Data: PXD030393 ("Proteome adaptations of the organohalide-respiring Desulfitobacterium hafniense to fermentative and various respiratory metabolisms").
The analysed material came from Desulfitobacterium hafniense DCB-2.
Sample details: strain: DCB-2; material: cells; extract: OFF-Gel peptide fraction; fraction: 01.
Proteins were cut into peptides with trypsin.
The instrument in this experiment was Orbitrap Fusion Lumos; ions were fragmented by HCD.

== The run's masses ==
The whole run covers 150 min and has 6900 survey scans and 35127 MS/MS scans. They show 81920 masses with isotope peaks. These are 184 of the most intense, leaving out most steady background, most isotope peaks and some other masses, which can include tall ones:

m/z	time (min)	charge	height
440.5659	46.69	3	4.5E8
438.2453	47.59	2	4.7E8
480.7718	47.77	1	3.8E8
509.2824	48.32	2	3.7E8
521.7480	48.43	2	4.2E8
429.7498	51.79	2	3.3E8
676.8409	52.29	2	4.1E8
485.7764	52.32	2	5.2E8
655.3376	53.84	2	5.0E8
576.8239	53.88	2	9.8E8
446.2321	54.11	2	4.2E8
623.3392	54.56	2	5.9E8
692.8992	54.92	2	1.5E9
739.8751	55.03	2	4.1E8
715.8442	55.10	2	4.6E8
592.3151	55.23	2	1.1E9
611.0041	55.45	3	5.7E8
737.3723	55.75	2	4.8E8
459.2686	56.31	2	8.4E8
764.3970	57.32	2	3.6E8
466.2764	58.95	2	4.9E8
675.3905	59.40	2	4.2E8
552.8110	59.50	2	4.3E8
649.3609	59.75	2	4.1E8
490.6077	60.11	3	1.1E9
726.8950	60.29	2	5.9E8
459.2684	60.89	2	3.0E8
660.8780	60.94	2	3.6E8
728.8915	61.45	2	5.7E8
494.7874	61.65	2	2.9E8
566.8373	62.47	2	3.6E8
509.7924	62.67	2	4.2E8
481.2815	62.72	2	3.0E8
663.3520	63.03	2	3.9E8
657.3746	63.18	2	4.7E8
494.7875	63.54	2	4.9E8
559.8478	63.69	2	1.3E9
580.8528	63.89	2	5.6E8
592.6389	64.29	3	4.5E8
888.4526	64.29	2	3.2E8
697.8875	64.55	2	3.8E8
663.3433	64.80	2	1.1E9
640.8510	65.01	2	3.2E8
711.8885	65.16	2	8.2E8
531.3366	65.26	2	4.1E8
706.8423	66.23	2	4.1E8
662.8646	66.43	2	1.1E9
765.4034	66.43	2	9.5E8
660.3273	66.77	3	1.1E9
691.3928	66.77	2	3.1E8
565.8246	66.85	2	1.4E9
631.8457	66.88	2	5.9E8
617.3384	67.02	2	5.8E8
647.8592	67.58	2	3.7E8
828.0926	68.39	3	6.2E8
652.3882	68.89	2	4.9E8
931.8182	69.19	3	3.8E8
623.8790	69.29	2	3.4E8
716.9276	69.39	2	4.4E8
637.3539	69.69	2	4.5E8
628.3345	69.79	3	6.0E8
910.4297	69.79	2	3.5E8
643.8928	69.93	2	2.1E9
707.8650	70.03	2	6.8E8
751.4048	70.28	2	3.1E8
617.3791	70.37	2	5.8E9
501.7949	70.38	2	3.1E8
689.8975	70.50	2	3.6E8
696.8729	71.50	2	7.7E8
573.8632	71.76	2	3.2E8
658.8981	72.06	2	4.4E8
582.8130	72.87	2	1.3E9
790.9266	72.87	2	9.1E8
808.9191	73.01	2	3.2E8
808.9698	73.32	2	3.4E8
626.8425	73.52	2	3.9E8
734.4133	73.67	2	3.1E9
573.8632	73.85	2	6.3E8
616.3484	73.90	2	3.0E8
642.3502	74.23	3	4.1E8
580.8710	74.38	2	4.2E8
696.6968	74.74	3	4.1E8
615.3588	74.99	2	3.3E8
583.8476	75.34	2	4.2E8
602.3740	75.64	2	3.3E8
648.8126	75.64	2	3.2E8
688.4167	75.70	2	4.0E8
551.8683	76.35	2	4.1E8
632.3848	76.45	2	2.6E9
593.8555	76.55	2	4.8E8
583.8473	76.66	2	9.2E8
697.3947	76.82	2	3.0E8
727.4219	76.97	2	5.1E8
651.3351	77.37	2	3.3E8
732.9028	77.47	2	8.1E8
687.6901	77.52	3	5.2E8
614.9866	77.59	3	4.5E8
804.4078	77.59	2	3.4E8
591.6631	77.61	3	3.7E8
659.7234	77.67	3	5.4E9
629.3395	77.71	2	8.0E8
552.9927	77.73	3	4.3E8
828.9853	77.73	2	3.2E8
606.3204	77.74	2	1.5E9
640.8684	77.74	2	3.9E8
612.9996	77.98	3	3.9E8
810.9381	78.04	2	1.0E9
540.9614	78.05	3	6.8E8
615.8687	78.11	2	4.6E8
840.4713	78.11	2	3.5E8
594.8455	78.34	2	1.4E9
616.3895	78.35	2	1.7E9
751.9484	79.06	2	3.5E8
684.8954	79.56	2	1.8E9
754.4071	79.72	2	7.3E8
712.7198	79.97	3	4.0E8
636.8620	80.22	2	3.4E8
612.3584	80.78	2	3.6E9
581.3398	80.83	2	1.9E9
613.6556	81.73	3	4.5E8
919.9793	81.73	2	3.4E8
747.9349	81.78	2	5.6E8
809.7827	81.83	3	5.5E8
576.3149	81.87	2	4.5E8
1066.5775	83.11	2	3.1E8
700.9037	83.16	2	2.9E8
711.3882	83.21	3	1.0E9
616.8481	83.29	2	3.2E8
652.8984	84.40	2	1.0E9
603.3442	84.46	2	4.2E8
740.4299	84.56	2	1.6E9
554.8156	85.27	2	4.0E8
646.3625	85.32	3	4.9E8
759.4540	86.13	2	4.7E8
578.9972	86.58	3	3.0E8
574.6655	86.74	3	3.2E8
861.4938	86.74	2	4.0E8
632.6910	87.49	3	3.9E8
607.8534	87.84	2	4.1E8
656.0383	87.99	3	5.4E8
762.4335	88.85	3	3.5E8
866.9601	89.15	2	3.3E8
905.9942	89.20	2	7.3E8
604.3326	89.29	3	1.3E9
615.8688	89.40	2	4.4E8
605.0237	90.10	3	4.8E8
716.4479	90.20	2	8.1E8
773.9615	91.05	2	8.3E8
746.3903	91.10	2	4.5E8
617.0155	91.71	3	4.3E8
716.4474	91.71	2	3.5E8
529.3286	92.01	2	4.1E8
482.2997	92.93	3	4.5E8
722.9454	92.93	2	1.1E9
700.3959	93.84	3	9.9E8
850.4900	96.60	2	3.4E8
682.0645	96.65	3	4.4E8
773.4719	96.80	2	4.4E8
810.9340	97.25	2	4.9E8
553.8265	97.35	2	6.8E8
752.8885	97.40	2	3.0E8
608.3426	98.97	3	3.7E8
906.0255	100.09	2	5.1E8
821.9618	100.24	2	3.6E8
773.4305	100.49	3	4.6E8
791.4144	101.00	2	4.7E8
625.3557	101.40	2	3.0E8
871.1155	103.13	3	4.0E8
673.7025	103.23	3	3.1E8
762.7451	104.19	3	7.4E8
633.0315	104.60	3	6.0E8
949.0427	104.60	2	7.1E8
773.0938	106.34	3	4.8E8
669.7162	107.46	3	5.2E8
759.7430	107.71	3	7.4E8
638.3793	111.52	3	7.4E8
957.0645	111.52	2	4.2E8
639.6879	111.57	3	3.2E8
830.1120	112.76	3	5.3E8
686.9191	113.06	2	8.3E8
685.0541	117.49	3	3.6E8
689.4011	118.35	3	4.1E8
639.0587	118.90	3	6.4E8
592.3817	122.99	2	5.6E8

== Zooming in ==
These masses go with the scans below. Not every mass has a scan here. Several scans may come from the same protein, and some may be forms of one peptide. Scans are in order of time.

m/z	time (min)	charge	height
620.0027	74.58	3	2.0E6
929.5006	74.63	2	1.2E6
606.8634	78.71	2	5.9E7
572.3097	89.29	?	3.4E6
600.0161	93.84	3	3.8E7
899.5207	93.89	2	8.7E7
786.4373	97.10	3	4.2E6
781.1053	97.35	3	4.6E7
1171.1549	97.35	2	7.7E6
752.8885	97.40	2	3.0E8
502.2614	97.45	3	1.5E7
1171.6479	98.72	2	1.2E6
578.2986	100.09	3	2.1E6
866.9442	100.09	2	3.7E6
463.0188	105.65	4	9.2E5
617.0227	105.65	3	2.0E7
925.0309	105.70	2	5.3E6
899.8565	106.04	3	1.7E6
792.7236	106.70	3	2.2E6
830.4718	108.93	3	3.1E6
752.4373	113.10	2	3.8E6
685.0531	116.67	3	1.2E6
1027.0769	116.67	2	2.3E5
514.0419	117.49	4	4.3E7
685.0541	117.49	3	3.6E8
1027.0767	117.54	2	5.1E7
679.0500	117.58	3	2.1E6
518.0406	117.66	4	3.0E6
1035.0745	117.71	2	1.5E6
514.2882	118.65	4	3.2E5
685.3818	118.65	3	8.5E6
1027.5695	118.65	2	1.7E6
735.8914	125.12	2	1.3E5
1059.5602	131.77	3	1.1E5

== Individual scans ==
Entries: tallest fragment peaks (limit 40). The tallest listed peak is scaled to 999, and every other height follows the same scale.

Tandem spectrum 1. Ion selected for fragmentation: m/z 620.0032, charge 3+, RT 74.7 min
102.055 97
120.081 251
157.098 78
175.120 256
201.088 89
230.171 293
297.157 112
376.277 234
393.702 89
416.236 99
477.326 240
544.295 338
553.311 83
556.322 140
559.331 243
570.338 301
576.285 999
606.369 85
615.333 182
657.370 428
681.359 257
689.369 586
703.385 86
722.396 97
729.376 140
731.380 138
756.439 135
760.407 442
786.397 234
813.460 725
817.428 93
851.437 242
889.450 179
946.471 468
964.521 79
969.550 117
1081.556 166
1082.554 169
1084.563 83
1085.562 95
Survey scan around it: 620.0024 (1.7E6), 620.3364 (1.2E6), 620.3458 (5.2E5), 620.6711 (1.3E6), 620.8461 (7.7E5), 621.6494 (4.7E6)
Peptide call: [TMT6plex]-SSGDIAEGVGVSPAQVR
Assignment confidence: 0.99
Protein: Redox-sensing transcriptional repressor Rex (rex, B8FVF9)
Peak assignments: 175.120 y1, 570.338 y5, 657.370 y6, 756.439 y7, 813.460 y8, 969.550 y10, 576.285 b4, 689.369 b5, 760.407 b6, 889.450 b7, 946.471 b8, 553.311 y5-NH3, 157.098 int. GV, 201.088 int. AE, 297.157 int. PAQ, 102.055 immonium E, 230.171 tag ion

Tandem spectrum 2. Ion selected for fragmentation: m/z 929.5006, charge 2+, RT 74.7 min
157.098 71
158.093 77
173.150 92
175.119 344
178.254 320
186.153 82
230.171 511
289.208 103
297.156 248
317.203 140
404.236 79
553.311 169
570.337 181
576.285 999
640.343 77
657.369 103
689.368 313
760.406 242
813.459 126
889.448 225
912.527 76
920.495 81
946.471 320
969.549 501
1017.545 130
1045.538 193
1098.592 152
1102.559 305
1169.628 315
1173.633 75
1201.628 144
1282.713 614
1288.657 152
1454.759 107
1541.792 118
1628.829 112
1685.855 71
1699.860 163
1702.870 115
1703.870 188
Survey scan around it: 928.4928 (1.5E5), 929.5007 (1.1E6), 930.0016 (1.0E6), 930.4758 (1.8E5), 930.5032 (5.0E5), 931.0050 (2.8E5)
The same neutral mass as scan 1, in a different charge state and at about the same time. The peaks in common include scan 1's b6, b7, b8, y1, y5, y6, y8 and y10.
Peptide call: [TMT6plex]-SSGDIAEGVGVSPAQVR
Assignment confidence: 0.99
Protein: Redox-sensing transcriptional repressor Rex (rex, B8FVF9)
Peak assignments: 175.119 y1, 570.337 y5, 657.369 y6, 813.459 y8, 912.527 y9, 969.549 y10, 1098.592 y11, 1169.628 y12, 1282.713 y13, 1454.759 y15, 1541.792 y16, 317.203 b1, 404.236 b2, 576.285 b4, 689.368 b5, 760.406 b6, 889.448 b7, 946.471 b8, 1045.538 b9, 1102.559 b10, 1201.628 b11, 1288.657 b12, 158.093 y1-NH3, 553.311 y5-NH3, 640.343 y6-NH3, 289.208 a1, 1017.545 a9, 1173.633 a11, 920.495 p-H2O++, 157.098 int. GV, 297.156 int. PAQ, 230.171 tag ion

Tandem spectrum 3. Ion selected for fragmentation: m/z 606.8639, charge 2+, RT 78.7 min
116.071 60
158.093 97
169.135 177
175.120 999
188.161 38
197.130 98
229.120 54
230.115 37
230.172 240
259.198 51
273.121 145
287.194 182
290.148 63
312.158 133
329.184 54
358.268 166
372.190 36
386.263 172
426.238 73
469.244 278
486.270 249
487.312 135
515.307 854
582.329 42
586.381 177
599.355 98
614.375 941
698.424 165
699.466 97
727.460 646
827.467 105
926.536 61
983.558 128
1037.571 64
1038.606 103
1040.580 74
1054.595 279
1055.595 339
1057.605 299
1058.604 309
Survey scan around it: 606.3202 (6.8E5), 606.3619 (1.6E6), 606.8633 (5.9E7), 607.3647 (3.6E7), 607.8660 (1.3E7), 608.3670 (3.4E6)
Peptide call: [TMT6plex]-GVEVLPVDR
Assignment confidence: 0.99
Protein: Redox-sensing transcriptional repressor Rex (rex, B8FVF9)
Peak assignments: 175.120 y1, 290.148 y2, 486.270 y4, 599.355 y5, 698.424 y6, 827.467 y7, 926.536 y8, 287.194 b1, 386.263 b2, 515.307 b3, 614.375 b4, 727.460 b5, 1038.606 b8, 158.093 y1-NH3, 273.121 y2-NH3, 372.190 y3-NH3, 469.244 y4-NH3, 582.329 y5-NH3, 259.198 a1, 358.268 a2, 487.312 a3, 586.381 a4, 699.466 a5, 169.135 int. PV-CO, 197.130 int. PV, 229.120 int. VE, 312.158 int. PVD, 230.172 tag ion

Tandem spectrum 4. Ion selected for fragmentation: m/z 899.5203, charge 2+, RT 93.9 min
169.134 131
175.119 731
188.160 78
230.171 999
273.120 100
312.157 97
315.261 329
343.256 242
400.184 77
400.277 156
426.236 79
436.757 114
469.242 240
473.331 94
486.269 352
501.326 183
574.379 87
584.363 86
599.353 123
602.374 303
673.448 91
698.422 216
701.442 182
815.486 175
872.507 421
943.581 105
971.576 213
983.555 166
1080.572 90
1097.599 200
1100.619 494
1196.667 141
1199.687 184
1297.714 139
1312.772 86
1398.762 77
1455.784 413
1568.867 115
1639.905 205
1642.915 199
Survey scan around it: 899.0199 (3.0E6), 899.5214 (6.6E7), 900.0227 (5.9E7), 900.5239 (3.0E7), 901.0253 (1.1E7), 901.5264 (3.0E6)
Relative to scan 3, the neutral mass is about 585.31 Da heavier. The peaks in common include that scan's y1, y4, y5 and y6. Shifted by that mass: that scan's b1 to 872.507 (b7 here), b2 to 971.576 (b8 here), b3 to 1100.619 (b9 here), b4 to 1199.687 (b10 here), b5 to 1312.772 (b11 here).
Peptide call: [TMT6plex]-IGTTVNGVEVLPVDR
Assignment confidence: 0.99
Protein: Redox-sensing transcriptional repressor Rex (rex, B8FVF9)
Peak assignments: 175.119 y1, 486.269 y4, 599.353 y5, 698.422 y6, 983.555 y9, 1097.599 y10, 1196.667 y11, 1297.714 y12, 1398.762 y13, 1455.784 y14, 343.256 b1, 400.277 b2, 501.326 b3, 602.374 b4, 701.442 b5, 815.486 b6, 872.507 b7, 971.576 b8, 1100.619 b9, 1199.687 b10, 1312.772 b11, 273.120 y2-NH3, 469.242 y4-NH3, 1080.572 y10-NH3, 584.363 b4-H2O, 315.261 a1, 473.331 a3, 574.379 a4, 673.448 a5, 943.581 a8, 312.157 int. PVD, 400.184 int. NGVE, 230.171 tag ion

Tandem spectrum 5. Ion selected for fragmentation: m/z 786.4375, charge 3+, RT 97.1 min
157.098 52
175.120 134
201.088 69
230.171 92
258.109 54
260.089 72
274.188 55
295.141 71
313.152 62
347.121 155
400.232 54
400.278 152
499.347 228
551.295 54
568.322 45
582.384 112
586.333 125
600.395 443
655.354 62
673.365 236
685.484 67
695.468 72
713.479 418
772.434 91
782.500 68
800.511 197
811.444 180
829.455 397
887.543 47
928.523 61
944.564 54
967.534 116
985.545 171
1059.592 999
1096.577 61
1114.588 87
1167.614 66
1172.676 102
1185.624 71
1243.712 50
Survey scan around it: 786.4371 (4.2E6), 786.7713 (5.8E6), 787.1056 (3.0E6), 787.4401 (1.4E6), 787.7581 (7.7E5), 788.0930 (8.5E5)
Peptide call: [TMT6plex]-GIVTISSGDIAEGVGVSP[Oxidation]AQVR
Assignment confidence: 0.70
Protein: Redox-sensing transcriptional repressor Rex (rex, B8FVF9), if the peptide is right
Peak assignments: 175.120 y1, 274.188 y2, 586.333 y5, 673.365 y6, 772.434 y7, 829.455 y8, 928.523 y9, 985.545 y10, 1114.588 y11, 1185.624 y12, 400.278 b2, 499.347 b3, 600.395 b4, 713.479 b5, 800.511 b6, 887.543 b7, 944.564 b8, 1059.592 b9, 1172.676 b10, 1243.712 b11, 655.354 y6-H2O, 811.444 y8-H2O, 967.534 y10-H2O, 1096.577 y11-H2O, 1167.614 y12-H2O, 582.384 b4-H2O, 695.468 b5-H2O, 782.500 b6-H2O, 685.484 a5, 157.098 int. GV, 201.088 int. AE, 258.109 int. AEG, 260.089 int. SGD, 313.152 int. P[Oxidation]AQ, 347.121 int. SSGD, 230.171 tag ion

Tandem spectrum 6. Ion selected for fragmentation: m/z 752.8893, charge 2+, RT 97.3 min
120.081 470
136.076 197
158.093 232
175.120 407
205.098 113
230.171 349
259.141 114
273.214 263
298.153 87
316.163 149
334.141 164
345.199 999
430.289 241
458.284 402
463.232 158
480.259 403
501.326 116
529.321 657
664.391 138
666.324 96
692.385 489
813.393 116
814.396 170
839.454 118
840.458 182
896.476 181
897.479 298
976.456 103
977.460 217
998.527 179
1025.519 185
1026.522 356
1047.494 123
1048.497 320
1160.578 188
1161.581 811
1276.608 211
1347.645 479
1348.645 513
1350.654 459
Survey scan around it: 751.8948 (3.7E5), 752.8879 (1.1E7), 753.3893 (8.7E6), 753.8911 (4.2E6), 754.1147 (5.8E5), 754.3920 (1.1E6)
Peptide call: [TMT6plex]-DLAYFGEFGTR
Assignment confidence: 0.99
Protein: Redox-sensing transcriptional repressor Rex (rex, B8FVF9)
Peak assignments: 175.120 y1, 480.259 y4, 666.324 y6, 813.393 y7, 976.456 y8, 1047.494 y9, 1160.578 y10, 345.199 b1, 458.284 b2, 529.321 b3, 692.385 b4, 839.454 b5, 896.476 b6, 1025.519 b7, 158.093 y1-NH3, 259.141 y2-NH3, 316.163 y3-NH3, 463.232 y4-NH3, 430.289 a2, 501.326 a3, 664.391 a4, 205.098 int. FG, 334.141 int. FGE, 120.081 immonium F, 136.076 immonium Y, 230.171 tag ion

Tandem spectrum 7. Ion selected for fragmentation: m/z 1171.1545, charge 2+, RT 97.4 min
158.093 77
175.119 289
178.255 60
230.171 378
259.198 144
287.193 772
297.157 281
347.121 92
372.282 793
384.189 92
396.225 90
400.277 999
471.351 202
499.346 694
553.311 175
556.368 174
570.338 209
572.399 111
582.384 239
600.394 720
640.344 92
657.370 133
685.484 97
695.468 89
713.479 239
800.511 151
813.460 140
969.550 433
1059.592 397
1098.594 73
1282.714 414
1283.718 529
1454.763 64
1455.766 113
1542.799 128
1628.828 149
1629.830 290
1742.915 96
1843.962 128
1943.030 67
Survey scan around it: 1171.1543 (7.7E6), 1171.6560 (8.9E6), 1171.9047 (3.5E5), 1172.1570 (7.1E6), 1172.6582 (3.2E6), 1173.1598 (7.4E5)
Compared with scan 1, this peptide measures about 483.31 Da heavier. The peaks in common include scan 1's y1, y5, y6, y8 and y10. Moved by the same mass: that scan's b4 to 1059.592 (b9 here).
Peptide call: [TMT6plex]-GIVTISSGDIAEGVGVSPAQVR
Assignment confidence: 0.99
Protein: Redox-sensing transcriptional repressor Rex (rex, B8FVF9)
Peak assignments: 175.119 y1, 570.338 y5, 657.370 y6, 813.460 y8, 969.550 y10, 1098.594 y11, 1282.714 y13, 1454.763 y15, 1628.828 y17, 287.193 b1, 400.277 b2, 499.346 b3, 600.394 b4, 713.479 b5, 800.511 b6, 1059.592 b9, 158.093 y1-NH3, 553.311 y5-NH3, 640.344 y6-NH3, 582.384 b4-H2O, 695.468 b5-H2O, 259.198 a1, 372.282 a2, 471.351 a3, 572.399 a4, 685.484 a5, 297.157 int. PAQ, 347.121 int. SSGD, 384.189 int. SPAQ, 396.225 int. PAQV, 230.171 tag ion, 1283.718 y13 iso1, 1455.766 y15 iso1, 1629.830 y17 iso1

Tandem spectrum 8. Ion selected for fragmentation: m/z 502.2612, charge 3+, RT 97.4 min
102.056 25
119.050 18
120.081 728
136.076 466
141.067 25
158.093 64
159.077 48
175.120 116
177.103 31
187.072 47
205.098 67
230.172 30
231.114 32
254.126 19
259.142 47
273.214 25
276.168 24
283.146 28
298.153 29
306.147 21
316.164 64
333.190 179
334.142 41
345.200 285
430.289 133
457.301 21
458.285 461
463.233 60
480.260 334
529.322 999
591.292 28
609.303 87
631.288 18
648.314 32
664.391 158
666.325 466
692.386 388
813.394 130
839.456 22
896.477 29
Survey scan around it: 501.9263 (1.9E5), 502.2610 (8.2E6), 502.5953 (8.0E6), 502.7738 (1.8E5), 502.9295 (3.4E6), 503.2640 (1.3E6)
The same neutral mass as scan 6, at another charge and at about the same time. Shared peaks include that scan's b3, b4, b5, b6, y1, y4, y6 and y7.
Peptide call: [TMT6plex]-DLAYFGEFGTR
Assignment confidence: 0.99
Protein: Redox-sensing transcriptional repressor Rex (rex, B8FVF9)
Peak assignments: 175.120 y1, 276.168 y2, 333.190 y3, 480.260 y4, 609.303 y5, 666.325 y6, 813.394 y7, 345.200 b1, 458.285 b2, 529.322 b3, 692.386 b4, 839.456 b5, 896.477 b6, 158.093 y1-NH3, 259.142 y2-NH3, 316.164 y3-NH3, 463.233 y4-NH3, 591.292 y5-H2O, 648.314 y6-H2O, 430.289 a2, 664.391 a4, 141.067 int. GT-H2O, 159.077 int. GT, 177.103 int. FG-CO, 187.072 int. GE, 205.098 int. FG, 306.147 int. FGT, 334.142 int. FGE, 102.056 immonium E, 120.081 immonium F, 136.076 immonium Y, 230.172 tag ion

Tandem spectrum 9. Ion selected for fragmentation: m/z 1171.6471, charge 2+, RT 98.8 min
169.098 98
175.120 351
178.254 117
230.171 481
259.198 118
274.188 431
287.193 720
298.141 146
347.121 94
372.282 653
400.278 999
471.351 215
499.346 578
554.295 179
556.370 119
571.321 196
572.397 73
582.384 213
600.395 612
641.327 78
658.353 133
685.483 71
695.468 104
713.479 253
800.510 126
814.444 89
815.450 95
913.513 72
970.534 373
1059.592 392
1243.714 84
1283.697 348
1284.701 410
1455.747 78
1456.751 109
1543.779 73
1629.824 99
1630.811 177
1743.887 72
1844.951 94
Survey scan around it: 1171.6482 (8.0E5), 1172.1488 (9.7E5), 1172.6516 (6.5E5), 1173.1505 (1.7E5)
Against scan 7, this peptide measures about 0.99 Da heavier. The peaks in common include scan 7's b1, b2, b3, b4, b5, b6, b9 and y1. Moved by the same mass: scan 7's y5 to 571.321, y6 to 658.353, y8 to 814.444, y10 to 970.534, y13 to 1283.697.
Peptide call: [TMT6plex]-GIVTISSGDIAEGVGVSPAQ[Deamidated]VR
Assignment confidence: 0.95
Protein: Redox-sensing transcriptional repressor Rex (rex, B8FVF9)
Peak assignments: 175.120 y1, 274.188 y2, 571.321 y5, 658.353 y6, 814.444 y8, 913.513 y9, 970.534 y10, 1283.697 y13, 1455.747 y15, 1629.824 y17, 287.193 b1, 400.278 b2, 499.346 b3, 600.395 b4, 713.479 b5, 800.510 b6, 1059.592 b9, 1243.714 b11, 554.295 y5-NH3, 641.327 y6-NH3, 582.384 b4-H2O, 695.468 b5-H2O, 259.198 a1, 372.282 a2, 471.351 a3, 572.397 a4, 685.483 a5, 169.098 int. PA, 298.141 int. PAQ[Deamidated], 347.121 int. SSGD, 230.171 tag ion, 1284.701 y13 iso1, 1456.751 y15 iso1

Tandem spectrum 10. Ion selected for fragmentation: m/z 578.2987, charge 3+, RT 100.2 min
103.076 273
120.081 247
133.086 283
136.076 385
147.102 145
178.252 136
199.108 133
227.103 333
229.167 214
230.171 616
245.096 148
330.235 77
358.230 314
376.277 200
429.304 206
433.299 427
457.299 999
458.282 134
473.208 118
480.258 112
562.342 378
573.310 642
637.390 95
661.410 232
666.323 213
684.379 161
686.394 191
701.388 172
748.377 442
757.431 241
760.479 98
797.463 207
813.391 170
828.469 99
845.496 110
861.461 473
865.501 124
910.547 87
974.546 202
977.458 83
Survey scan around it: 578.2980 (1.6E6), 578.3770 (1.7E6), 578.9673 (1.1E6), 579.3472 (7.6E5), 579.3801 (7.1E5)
Compared with scan 6, this peptide measures about 228.11 Da heavier. Shared peaks include that scan's y4, y6 and y7. Shifted by that mass: that scan's b1 to 573.310 (b2 here), b2 to 686.394 (b3 here), b3 to 757.431 (b4 here).
Peptide call: [TMT6plex]-K[Succinyl]DLAYFGEFGTR
Assignment confidence: 0.90
Protein: Redox-sensing transcriptional repressor Rex (rex, B8FVF9)
Peak assignments: 480.258 y4, 666.323 y6, 813.391 y7, 458.282 b1, 573.310 b2, 686.394 b3, 757.431 b4, 120.081 immonium F, 136.076 immonium Y, 230.171 tag ion

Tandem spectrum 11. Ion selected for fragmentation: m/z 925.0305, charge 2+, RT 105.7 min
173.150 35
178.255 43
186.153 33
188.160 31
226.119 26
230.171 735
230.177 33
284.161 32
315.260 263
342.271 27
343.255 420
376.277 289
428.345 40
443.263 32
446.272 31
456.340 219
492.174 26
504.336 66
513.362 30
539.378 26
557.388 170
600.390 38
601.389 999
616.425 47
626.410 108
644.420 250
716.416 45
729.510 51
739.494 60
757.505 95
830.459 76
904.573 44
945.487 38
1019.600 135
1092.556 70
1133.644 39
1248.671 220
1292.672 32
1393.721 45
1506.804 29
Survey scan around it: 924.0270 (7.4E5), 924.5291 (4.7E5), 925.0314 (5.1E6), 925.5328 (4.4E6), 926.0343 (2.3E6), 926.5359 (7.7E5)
Peptide call: [TMT6plex]-IITSIFDNDPQK[TMT6plex]
Assignment confidence: 0.99
Protein: Redox-sensing transcriptional repressor Rex (rex, B8FVF9)
Peak assignments: 376.277 y1, 504.336 y2, 601.389 y3, 716.416 y4, 830.459 y5, 945.487 y6, 1092.556 y7, 1292.672 y9, 1393.721 y10, 1506.804 y11, 343.255 b1, 456.340 b2, 557.388 b3, 644.420 b4, 757.505 b5, 904.573 b6, 1019.600 b7, 1133.644 b8, 1248.671 b9, 539.378 b3-H2O, 626.410 b4-H2O, 739.494 b5-H2O, 315.260 a1, 428.345 a2, 616.425 a4, 729.510 a5, 226.119 int. PQ, 492.174 int. FDND, 230.171 tag ion

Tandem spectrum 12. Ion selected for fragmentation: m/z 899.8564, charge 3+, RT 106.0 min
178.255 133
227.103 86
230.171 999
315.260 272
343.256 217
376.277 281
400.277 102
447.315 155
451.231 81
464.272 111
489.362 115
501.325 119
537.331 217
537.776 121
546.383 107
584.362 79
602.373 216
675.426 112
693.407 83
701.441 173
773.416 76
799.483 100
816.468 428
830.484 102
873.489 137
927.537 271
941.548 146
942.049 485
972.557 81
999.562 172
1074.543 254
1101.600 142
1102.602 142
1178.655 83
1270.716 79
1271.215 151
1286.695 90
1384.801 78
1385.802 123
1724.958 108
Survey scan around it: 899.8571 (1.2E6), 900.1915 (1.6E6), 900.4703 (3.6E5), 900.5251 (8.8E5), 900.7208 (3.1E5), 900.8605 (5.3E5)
Compared with scan 4, this peptide measures about 899.52 Da heavier. Recurring here: that scan's b1, b2, b3, b4 and b5.
Peptide call: [TMT6plex]-IGTTVN[Deamidated]GVEVLPVDRLEEVAK[TMT6plex]
Assignment confidence: 0.99
Protein: Redox-sensing transcriptional repressor Rex (rex, B8FVF9)
Peak assignments: 376.277 y1, 447.315 y2, 546.383 y3, 675.426 y4, 537.331 y7++, 1384.801 y10, 941.548 y15++, 343.256 b1, 400.277 b2, 501.325 b3, 602.373 b4, 701.441 b5, 816.468 b6, 873.489 b7, 972.557 b8, 1101.600 b9, 1270.716 y9-NH3, 584.362 b4-H2O, 315.260 a1, 230.171 tag ion, 1102.602 b9 iso1, 1385.802 y10 iso1

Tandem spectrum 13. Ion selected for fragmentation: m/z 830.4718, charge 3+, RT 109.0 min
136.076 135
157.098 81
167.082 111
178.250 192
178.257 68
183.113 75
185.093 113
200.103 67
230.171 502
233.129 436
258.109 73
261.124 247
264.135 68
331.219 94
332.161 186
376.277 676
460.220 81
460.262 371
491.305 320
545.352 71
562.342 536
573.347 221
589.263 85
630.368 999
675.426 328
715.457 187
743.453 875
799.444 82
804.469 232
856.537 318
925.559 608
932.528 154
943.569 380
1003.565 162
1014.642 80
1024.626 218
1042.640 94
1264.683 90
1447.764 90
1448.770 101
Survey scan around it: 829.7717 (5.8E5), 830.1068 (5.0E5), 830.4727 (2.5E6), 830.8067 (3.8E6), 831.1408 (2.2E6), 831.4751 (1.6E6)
Peptide call: [TMT6plex]-TQ[Deamidated]IGIISVPSPYAQEIADK[TMT6plex]
Assignment confidence: 0.99
Protein: Redox-sensing transcriptional repressor Rex (rex, B8FVF9)
Peak assignments: 376.277 y1, 491.305 y2, 562.342 y3, 675.426 y4, 804.469 y5, 932.528 y6, 1003.565 y7, 1447.764 y11, 331.219 b1, 460.262 b2, 573.347 b3, 630.368 b4, 743.453 b5, 856.537 b6, 943.569 b7, 1042.640 b8, 925.559 b7-H2O, 1024.626 b8-H2O, 545.352 a3, 715.457 a5, 1014.642 a8, 157.098 int. PS-CO, 167.082 int. PS-H2O, 185.093 int. PS, 200.103 int. AQ, 233.129 int. PY-CO, 258.109 int. QE, 261.124 int. PY, 332.161 int. PYA, 460.220 int. PYAQ, 589.263 int. PYAQE, 136.076 immonium Y, 230.171 tag ion, 1448.770 y11 iso1

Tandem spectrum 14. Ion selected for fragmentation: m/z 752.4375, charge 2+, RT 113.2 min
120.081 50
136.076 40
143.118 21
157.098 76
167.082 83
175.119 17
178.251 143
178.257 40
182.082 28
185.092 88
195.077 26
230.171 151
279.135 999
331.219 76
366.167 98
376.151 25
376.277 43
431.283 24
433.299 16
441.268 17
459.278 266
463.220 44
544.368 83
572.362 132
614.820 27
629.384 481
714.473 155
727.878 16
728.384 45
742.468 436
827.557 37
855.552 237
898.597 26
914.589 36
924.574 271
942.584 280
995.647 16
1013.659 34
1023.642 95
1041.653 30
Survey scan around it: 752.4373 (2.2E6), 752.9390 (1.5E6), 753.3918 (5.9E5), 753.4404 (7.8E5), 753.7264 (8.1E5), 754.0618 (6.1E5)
Peptide call: [TMT6plex]-TQIGIISVPSPY
Assignment confidence: 0.99
Protein: Redox-sensing transcriptional repressor Rex (rex, B8FVF9)
Peak assignments: 182.082 y1, 279.135 y2, 366.167 y3, 463.220 y4, 331.219 b1, 459.278 b2, 572.362 b3, 629.384 b4, 742.468 b5, 855.552 b6, 942.584 b7, 1041.653 b8, 441.268 b2-H2O, 924.574 b7-H2O, 1023.642 b8-H2O, 431.283 a2, 544.368 a3, 714.473 a5, 827.557 a6, 914.589 a7, 1013.659 a8, 157.098 int. PS-CO, 167.082 int. PS-H2O, 185.092 int. PS, 136.076 immonium Y, 230.171 tag ion

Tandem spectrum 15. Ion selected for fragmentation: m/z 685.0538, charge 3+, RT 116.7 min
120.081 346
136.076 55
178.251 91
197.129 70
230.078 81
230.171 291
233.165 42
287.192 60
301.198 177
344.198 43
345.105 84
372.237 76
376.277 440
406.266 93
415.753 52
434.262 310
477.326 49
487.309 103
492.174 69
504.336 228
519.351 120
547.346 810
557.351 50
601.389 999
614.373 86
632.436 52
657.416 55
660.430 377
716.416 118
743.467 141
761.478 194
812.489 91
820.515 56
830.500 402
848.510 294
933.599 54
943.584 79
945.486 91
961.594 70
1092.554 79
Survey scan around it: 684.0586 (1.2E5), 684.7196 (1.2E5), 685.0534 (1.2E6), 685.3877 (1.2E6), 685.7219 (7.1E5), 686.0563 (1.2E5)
Compared with scan 11, the neutral mass is about 204.09 Da heavier. The peaks in common include scan 11's y1, y2, y3, y4, y6 and y7. Moved by the same mass: that scan's b1 to 547.346 (b3 here), b2 to 660.430 (b4 here), b3 to 761.478 (b5 here), b4 to 848.510 (b6 here), b5 to 961.594 (b7 here).
Peptide call: [TMT6plex]-GFIITSIFDNDPQK[TMT6plex]
Assignment confidence: 0.99
Protein: Redox-sensing transcriptional repressor Rex (rex, B8FVF9)
Peak assignments: 376.277 y1, 504.336 y2, 601.389 y3, 301.198 y3++, 716.416 y4, 945.486 y6, 1092.554 y7, 287.192 b1, 434.262 b2, 547.346 b3, 660.430 b4, 761.478 b5, 848.510 b6, 961.594 b7, 487.309 y2-NH3, 743.467 b5-H2O, 830.500 b6-H2O, 943.584 b7-H2O, 406.266 a2, 519.351 a3, 632.436 a4, 820.515 a6, 933.599 a7, 230.078 int. DN, 345.105 int. DND, 492.174 int. FDND, 120.081 immonium F, 230.171 tag ion

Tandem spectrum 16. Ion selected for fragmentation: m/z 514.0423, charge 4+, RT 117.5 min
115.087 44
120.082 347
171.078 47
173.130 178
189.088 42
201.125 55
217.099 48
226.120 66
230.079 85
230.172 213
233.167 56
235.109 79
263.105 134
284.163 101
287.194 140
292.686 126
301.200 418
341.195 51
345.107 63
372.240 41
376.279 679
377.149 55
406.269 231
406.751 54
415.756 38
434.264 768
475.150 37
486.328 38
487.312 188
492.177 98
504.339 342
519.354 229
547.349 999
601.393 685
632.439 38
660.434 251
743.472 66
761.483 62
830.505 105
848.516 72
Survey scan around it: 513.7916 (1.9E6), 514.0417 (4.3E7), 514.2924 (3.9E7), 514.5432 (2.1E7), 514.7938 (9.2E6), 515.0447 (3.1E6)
Same neutral mass as scan 15, at another charge. Recurring here: that scan's b3, b4, b5, b6, y1, y2, y3 and y3++.
Peptide call: [TMT6plex]-GFIITSIFDNDPQK[TMT6plex]
Assignment confidence: 0.99
Protein: Redox-sensing transcriptional repressor Rex (rex, B8FVF9)
Peak assignments: 376.279 y1, 504.339 y2, 601.393 y3, 301.200 y3++, 287.194 b1, 434.264 b2, 547.349 b3, 660.434 b4, 761.483 b5, 848.516 b6, 486.328 y2-H2O, 487.312 y2-NH3, 292.686 y3-NH3++, 743.472 b5-H2O, 830.505 b6-H2O, 406.269 a2, 519.354 a3, 632.439 a4, 171.078 int. TS-H2O, 173.130 int. SI-CO, 189.088 int. TS, 201.125 int. SI, 226.120 int. PQ, 230.079 int. DN, 235.109 int. FD-CO, 263.105 int. FD, 345.107 int. DND, 377.149 int. FDN, 492.177 int. FDND, 120.082 immonium F, 230.172 tag ion

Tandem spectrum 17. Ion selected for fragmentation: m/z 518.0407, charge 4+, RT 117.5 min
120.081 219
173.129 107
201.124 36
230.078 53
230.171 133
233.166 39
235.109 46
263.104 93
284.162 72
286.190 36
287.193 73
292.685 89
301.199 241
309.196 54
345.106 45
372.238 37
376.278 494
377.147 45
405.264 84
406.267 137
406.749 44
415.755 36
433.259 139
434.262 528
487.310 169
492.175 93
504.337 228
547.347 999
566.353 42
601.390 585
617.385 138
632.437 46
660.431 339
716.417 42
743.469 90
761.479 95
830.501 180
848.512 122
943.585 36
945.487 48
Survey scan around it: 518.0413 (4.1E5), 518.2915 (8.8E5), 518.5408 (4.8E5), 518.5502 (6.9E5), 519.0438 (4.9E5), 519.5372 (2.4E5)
Peptide call: not identified

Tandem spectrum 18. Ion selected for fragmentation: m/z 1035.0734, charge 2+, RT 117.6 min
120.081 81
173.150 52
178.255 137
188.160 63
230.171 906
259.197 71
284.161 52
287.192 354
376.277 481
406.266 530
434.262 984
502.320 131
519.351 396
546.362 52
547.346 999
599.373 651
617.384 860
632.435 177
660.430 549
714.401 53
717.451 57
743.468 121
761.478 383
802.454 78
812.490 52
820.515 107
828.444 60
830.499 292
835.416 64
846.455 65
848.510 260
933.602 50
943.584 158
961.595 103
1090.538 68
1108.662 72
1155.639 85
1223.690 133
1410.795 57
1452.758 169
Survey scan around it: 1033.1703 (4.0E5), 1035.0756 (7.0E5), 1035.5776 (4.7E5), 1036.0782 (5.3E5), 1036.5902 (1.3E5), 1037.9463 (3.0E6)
Relative to scan 16, the neutral mass is about 15.99 Da heavier. The peaks in common include scan 16's b1, b2, b3, b4, b5, b6 and y1. Shifted by that mass: that scan's y3 to 617.384.
Peptide call: [TMT6plex]-GFIITSIFDNDP[Oxidation]QK[TMT6plex]
Assignment confidence: 0.70
Protein: Redox-sensing transcriptional repressor Rex (rex, B8FVF9), if the peptide is right
Peak assignments: 376.277 y1, 617.384 y3, 846.455 y5, 287.192 b1, 434.262 b2, 547.346 b3, 660.430 b4, 761.478 b5, 848.510 b6, 961.595 b7, 1108.662 b8, 1223.690 b9, 1452.758 b11, 599.373 y3-H2O, 714.401 y4-H2O, 828.444 y5-H2O, 1090.538 y7-H2O, 743.468 b5-H2O, 830.499 b6-H2O, 943.584 b7-H2O, 259.197 a1, 406.266 a2, 519.351 a3, 632.435 a4, 820.515 a6, 933.602 a7, 120.081 immonium F, 230.171 tag ion

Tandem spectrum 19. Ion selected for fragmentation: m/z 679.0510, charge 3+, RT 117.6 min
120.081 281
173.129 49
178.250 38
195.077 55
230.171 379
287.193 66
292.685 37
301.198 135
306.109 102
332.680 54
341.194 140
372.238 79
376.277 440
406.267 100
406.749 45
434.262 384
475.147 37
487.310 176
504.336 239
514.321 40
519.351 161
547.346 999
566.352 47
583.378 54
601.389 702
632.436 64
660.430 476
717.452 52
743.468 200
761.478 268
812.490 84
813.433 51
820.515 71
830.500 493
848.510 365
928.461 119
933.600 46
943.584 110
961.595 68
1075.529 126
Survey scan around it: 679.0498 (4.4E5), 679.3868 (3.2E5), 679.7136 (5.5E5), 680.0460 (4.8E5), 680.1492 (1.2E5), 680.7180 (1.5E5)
Compared with scan 15, this peptide measures about 18.01 Da lighter. Shared peaks include scan 15's b4, b5, b6, b7, y1, y2, y3 and y3++.
Peptide call: [TMT6plex]-GFIITSIFD[Dehydrated]NDPQK[TMT6plex]
Assignment confidence: 0.55
Runners-up: [TMT6plex]-GFIITS[Dehydrated]IFDNDPQK[TMT6plex] (0.15); [TMT6plex]-GFIITSIFDND[Dehydrated]PQK[TMT6plex] (0.10)
Too few site-determining ions to place the modification firmly.
Protein: Redox-sensing transcriptional repressor Rex (rex, B8FVF9), if the peptide is right
Peak assignments for the first candidate: 376.277 y1, 504.336 y2, 601.389 y3, 301.198 y3++, 287.193 b1, 434.262 b2, 547.346 b3, 660.430 b4, 761.478 b5, 848.510 b6, 961.595 b7, 487.310 y2-NH3, 583.378 y3-H2O, 292.685 y3-NH3++, 813.433 y5-NH3, 743.468 b5-H2O, 830.500 b6-H2O, 943.584 b7-H2O, 406.267 a2, 519.351 a3, 632.436 a4, 820.515 a6, 933.600 a7, 120.081 immonium F, 230.171 tag ion

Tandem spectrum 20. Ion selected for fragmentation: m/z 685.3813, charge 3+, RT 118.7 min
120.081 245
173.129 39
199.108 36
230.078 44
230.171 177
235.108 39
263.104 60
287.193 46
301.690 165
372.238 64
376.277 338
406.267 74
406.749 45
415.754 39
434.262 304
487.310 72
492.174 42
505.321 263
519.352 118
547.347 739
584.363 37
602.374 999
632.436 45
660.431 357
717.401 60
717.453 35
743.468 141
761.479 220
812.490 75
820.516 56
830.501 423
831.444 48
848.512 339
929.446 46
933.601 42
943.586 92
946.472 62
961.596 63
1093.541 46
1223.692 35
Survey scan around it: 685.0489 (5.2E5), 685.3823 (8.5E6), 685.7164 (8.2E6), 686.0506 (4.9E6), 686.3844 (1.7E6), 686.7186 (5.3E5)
Relative to scan 16, the neutral mass is about 0.98 Da heavier. The peaks in common include scan 16's b1, b2, b3, b4, b5, b6 and y1. Shifted by that mass, divided by the ion's charge: scan 16's y2 to 505.321, y3 to 602.374, y3++ to 301.690.
Peptide call: [TMT6plex]-GFIITSIFDNDPQ[Deamidated]K[TMT6plex]
Assignment confidence: 0.99
Protein: Redox-sensing transcriptional repressor Rex (rex, B8FVF9)
Peak assignments: 376.277 y1, 505.321 y2, 602.374 y3, 301.690 y3++, 717.401 y4, 831.444 y5, 946.472 y6, 1093.541 y7, 287.193 b1, 434.262 b2, 547.347 b3, 660.431 b4, 761.479 b5, 848.512 b6, 961.596 b7, 1223.692 b9, 487.310 y2-H2O, 584.363 y3-H2O, 929.446 y6-NH3, 743.468 b5-H2O, 830.501 b6-H2O, 943.586 b7-H2O, 406.267 a2, 519.352 a3, 632.436 a4, 820.516 a6, 933.601 a7, 230.078 int. DN, 235.108 int. FD-CO, 263.104 int. FD, 492.174 int. FDND, 120.081 immonium F, 230.171 tag ion

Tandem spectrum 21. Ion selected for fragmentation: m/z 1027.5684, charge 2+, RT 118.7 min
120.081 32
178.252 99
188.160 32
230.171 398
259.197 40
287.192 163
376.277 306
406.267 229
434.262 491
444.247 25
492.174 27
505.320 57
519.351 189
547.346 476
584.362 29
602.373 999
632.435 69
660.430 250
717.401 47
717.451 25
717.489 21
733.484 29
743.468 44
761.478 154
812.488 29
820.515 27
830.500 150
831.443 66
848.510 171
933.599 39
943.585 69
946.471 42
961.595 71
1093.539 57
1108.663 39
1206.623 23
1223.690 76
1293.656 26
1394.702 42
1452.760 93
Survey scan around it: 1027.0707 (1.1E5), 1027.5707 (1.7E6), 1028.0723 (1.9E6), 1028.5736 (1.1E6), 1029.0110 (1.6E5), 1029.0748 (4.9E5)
Same neutral mass as scan 20, in a different charge state and at about the same time. Shared peaks include that scan's b9, y1, y2, y3, y4, y5, y6 and y7.
Peptide call: [TMT6plex]-GFIITSIFDNDPQ[Deamidated]K[TMT6plex]
Assignment confidence: 0.99
Protein: Redox-sensing transcriptional repressor Rex (rex, B8FVF9)
Peak assignments: 376.277 y1, 505.320 y2, 602.373 y3, 717.401 y4, 831.443 y5, 946.471 y6, 1093.539 y7, 1206.623 y8, 1293.656 y9, 1394.702 y10, 287.192 b1, 434.262 b2, 547.346 b3, 660.430 b4, 761.478 b5, 848.510 b6, 961.595 b7, 1108.663 b8, 1223.690 b9, 1452.760 b11, 584.362 y3-H2O, 743.468 b5-H2O, 830.500 b6-H2O, 943.585 b7-H2O, 259.197 a1, 406.267 a2, 519.351 a3, 632.435 a4, 733.484 a5, 820.515 a6, 933.599 a7, 492.174 int. FDND, 120.081 immonium F, 230.171 tag ion

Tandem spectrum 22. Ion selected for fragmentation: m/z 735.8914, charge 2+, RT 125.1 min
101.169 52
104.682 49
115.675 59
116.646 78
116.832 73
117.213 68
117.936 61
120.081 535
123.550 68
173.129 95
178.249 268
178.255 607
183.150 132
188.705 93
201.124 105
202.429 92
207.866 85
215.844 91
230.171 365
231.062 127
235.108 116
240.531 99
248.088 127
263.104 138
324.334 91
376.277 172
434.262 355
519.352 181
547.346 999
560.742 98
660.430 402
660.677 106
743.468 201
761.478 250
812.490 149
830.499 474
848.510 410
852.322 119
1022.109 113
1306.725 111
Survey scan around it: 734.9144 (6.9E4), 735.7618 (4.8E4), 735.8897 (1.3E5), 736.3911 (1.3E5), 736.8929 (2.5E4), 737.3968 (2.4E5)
Relative to scan 15, the neutral mass is about 582.37 Da lighter. Shared peaks include that scan's b2, b3, b4, b5 and b6.
Peptide call: [TMT6plex]-GFIITSIFDND
Assignment confidence: 0.99
Protein: Redox-sensing transcriptional repressor Rex (rex, B8FVF9)
Peak assignments: 248.088 y2, 434.262 b2, 547.346 b3, 660.430 b4, 761.478 b5, 848.510 b6, 231.062 y2-NH3, 743.468 b5-H2O, 830.499 b6-H2O, 519.352 a3, 173.129 int. SI-CO, 201.124 int. SI, 235.108 int. FD-CO, 263.104 int. FD, 120.081 immonium F, 230.171 tag ion

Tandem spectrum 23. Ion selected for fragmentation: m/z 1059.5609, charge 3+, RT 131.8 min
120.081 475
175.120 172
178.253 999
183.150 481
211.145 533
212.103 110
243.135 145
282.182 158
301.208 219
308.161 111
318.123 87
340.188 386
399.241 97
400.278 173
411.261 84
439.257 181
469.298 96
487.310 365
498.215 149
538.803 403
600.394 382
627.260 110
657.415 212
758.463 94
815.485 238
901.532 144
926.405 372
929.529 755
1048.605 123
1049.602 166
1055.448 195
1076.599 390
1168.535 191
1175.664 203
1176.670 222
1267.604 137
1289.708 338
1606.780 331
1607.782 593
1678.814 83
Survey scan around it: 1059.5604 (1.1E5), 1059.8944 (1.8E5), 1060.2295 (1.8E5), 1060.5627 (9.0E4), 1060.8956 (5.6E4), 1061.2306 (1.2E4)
Peptide call: [TMT6plex]-AVSIGTGNFVNPLAPLEVIEGIEEYC[Carbamidomethyl]R
Assignment confidence: 0.99
Protein: Dihydroorotate dehydrogenase (pyrD, B8FT08)
Peak assignments: 175.120 y1, 498.215 y3, 627.260 y4, 926.405 y7, 1055.448 y8, 1168.535 y9, 1267.604 y10, 1606.780 y13, 301.208 b1, 400.278 b2, 487.310 b3, 600.394 b4, 657.415 b5, 758.463 b6, 815.485 b7, 929.529 b8, 1076.599 b9, 1175.664 b10, 1289.708 b11, 318.123 y2-NH3, 469.298 b3-H2O, 901.532 a8, 1048.605 a9, 183.150 int. PL-CO, 211.145 int. PL, 212.103 int. NP, 243.135 int. LE, 282.182 int. PLA, 340.188 int. PLE, 439.257 int. PLEV, 120.081 immonium F, 1176.670 b10 iso1, 1607.782 y13 iso1

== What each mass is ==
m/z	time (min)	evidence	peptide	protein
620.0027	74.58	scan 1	[TMT6plex]-SSGDIAEGVGVSPAQVR	rex
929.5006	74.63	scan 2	[TMT6plex]-SSGDIAEGVGVSPAQVR	rex
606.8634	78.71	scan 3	[TMT6plex]-GVEVLPVDR	rex
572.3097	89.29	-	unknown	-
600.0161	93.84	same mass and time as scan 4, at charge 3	[TMT6plex]-IGTTVNGVEVLPVDR	rex
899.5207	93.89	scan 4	[TMT6plex]-IGTTVNGVEVLPVDR	rex
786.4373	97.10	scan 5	[TMT6plex]-GIVTISSGDIAEGVGVSP[Oxidation]AQVR (uncertain)	rex, if the peptide is right
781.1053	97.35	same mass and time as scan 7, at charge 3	[TMT6plex]-GIVTISSGDIAEGVGVSPAQVR	rex
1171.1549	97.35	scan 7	[TMT6plex]-GIVTISSGDIAEGVGVSPAQVR	rex
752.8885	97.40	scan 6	[TMT6plex]-DLAYFGEFGTR	rex
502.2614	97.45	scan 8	[TMT6plex]-DLAYFGEFGTR	rex
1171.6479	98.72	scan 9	[TMT6plex]-GIVTISSGDIAEGVGVSPAQ[Deamidated]VR	rex
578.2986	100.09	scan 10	[TMT6plex]-K[Succinyl]DLAYFGEFGTR	rex
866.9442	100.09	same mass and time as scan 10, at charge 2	[TMT6plex]-K[Succinyl]DLAYFGEFGTR	rex
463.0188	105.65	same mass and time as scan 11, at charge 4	[TMT6plex]-IITSIFDNDPQK[TMT6plex]	rex
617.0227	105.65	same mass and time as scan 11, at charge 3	[TMT6plex]-IITSIFDNDPQK[TMT6plex]	rex
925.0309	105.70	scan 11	[TMT6plex]-IITSIFDNDPQK[TMT6plex]	rex
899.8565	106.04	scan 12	[TMT6plex]-IGTTVN[Deamidated]GVEVLPVDRLEEVAK[TMT6plex]	rex
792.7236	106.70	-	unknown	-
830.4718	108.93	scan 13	[TMT6plex]-TQ[Deamidated]IGIISVPSPYAQEIADK[TMT6plex]	rex
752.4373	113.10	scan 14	[TMT6plex]-TQIGIISVPSPY	rex
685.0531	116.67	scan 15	[TMT6plex]-GFIITSIFDNDPQK[TMT6plex]	rex
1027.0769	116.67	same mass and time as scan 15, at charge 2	[TMT6plex]-GFIITSIFDNDPQK[TMT6plex]	rex
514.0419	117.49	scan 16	[TMT6plex]-GFIITSIFDNDPQK[TMT6plex]	rex
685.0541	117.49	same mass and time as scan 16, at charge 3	[TMT6plex]-GFIITSIFDNDPQK[TMT6plex]	rex
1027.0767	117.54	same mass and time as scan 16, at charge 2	[TMT6plex]-GFIITSIFDNDPQK[TMT6plex]	rex
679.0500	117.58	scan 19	[TMT6plex]-GFIITSIFD[Dehydrated]NDPQK[TMT6plex] (uncertain)	rex, if the peptide is right
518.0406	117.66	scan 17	unknown	-
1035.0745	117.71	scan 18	[TMT6plex]-GFIITSIFDNDP[Oxidation]QK[TMT6plex] (uncertain)	rex, if the peptide is right
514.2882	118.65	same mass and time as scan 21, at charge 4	[TMT6plex]-GFIITSIFDNDPQ[Deamidated]K[TMT6plex]	rex
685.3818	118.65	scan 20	[TMT6plex]-GFIITSIFDNDPQ[Deamidated]K[TMT6plex]	rex
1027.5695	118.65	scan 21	[TMT6plex]-GFIITSIFDNDPQ[Deamidated]K[TMT6plex]	rex
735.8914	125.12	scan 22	[TMT6plex]-GFIITSIFDND	rex
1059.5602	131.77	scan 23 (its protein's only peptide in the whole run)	[TMT6plex]-AVSIGTGNFVNPLAPLEVIEGIEEYC[Carbamidomethyl]R	pyrD (rests on one peptide)

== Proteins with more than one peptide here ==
- Scans 1, 2, 3, 4, 6, 7, 8, 9, 10, 11, 12, 13, 14, 15, 16, 20, 21 and 22: 12 peptides of Redox-sensing transcriptional repressor Rex (rex, B8FVF9). These scans cover residues 28-61, 108-142 and 146-164 of its 210 residues. Scans 5, 18 and 19 may belong here too.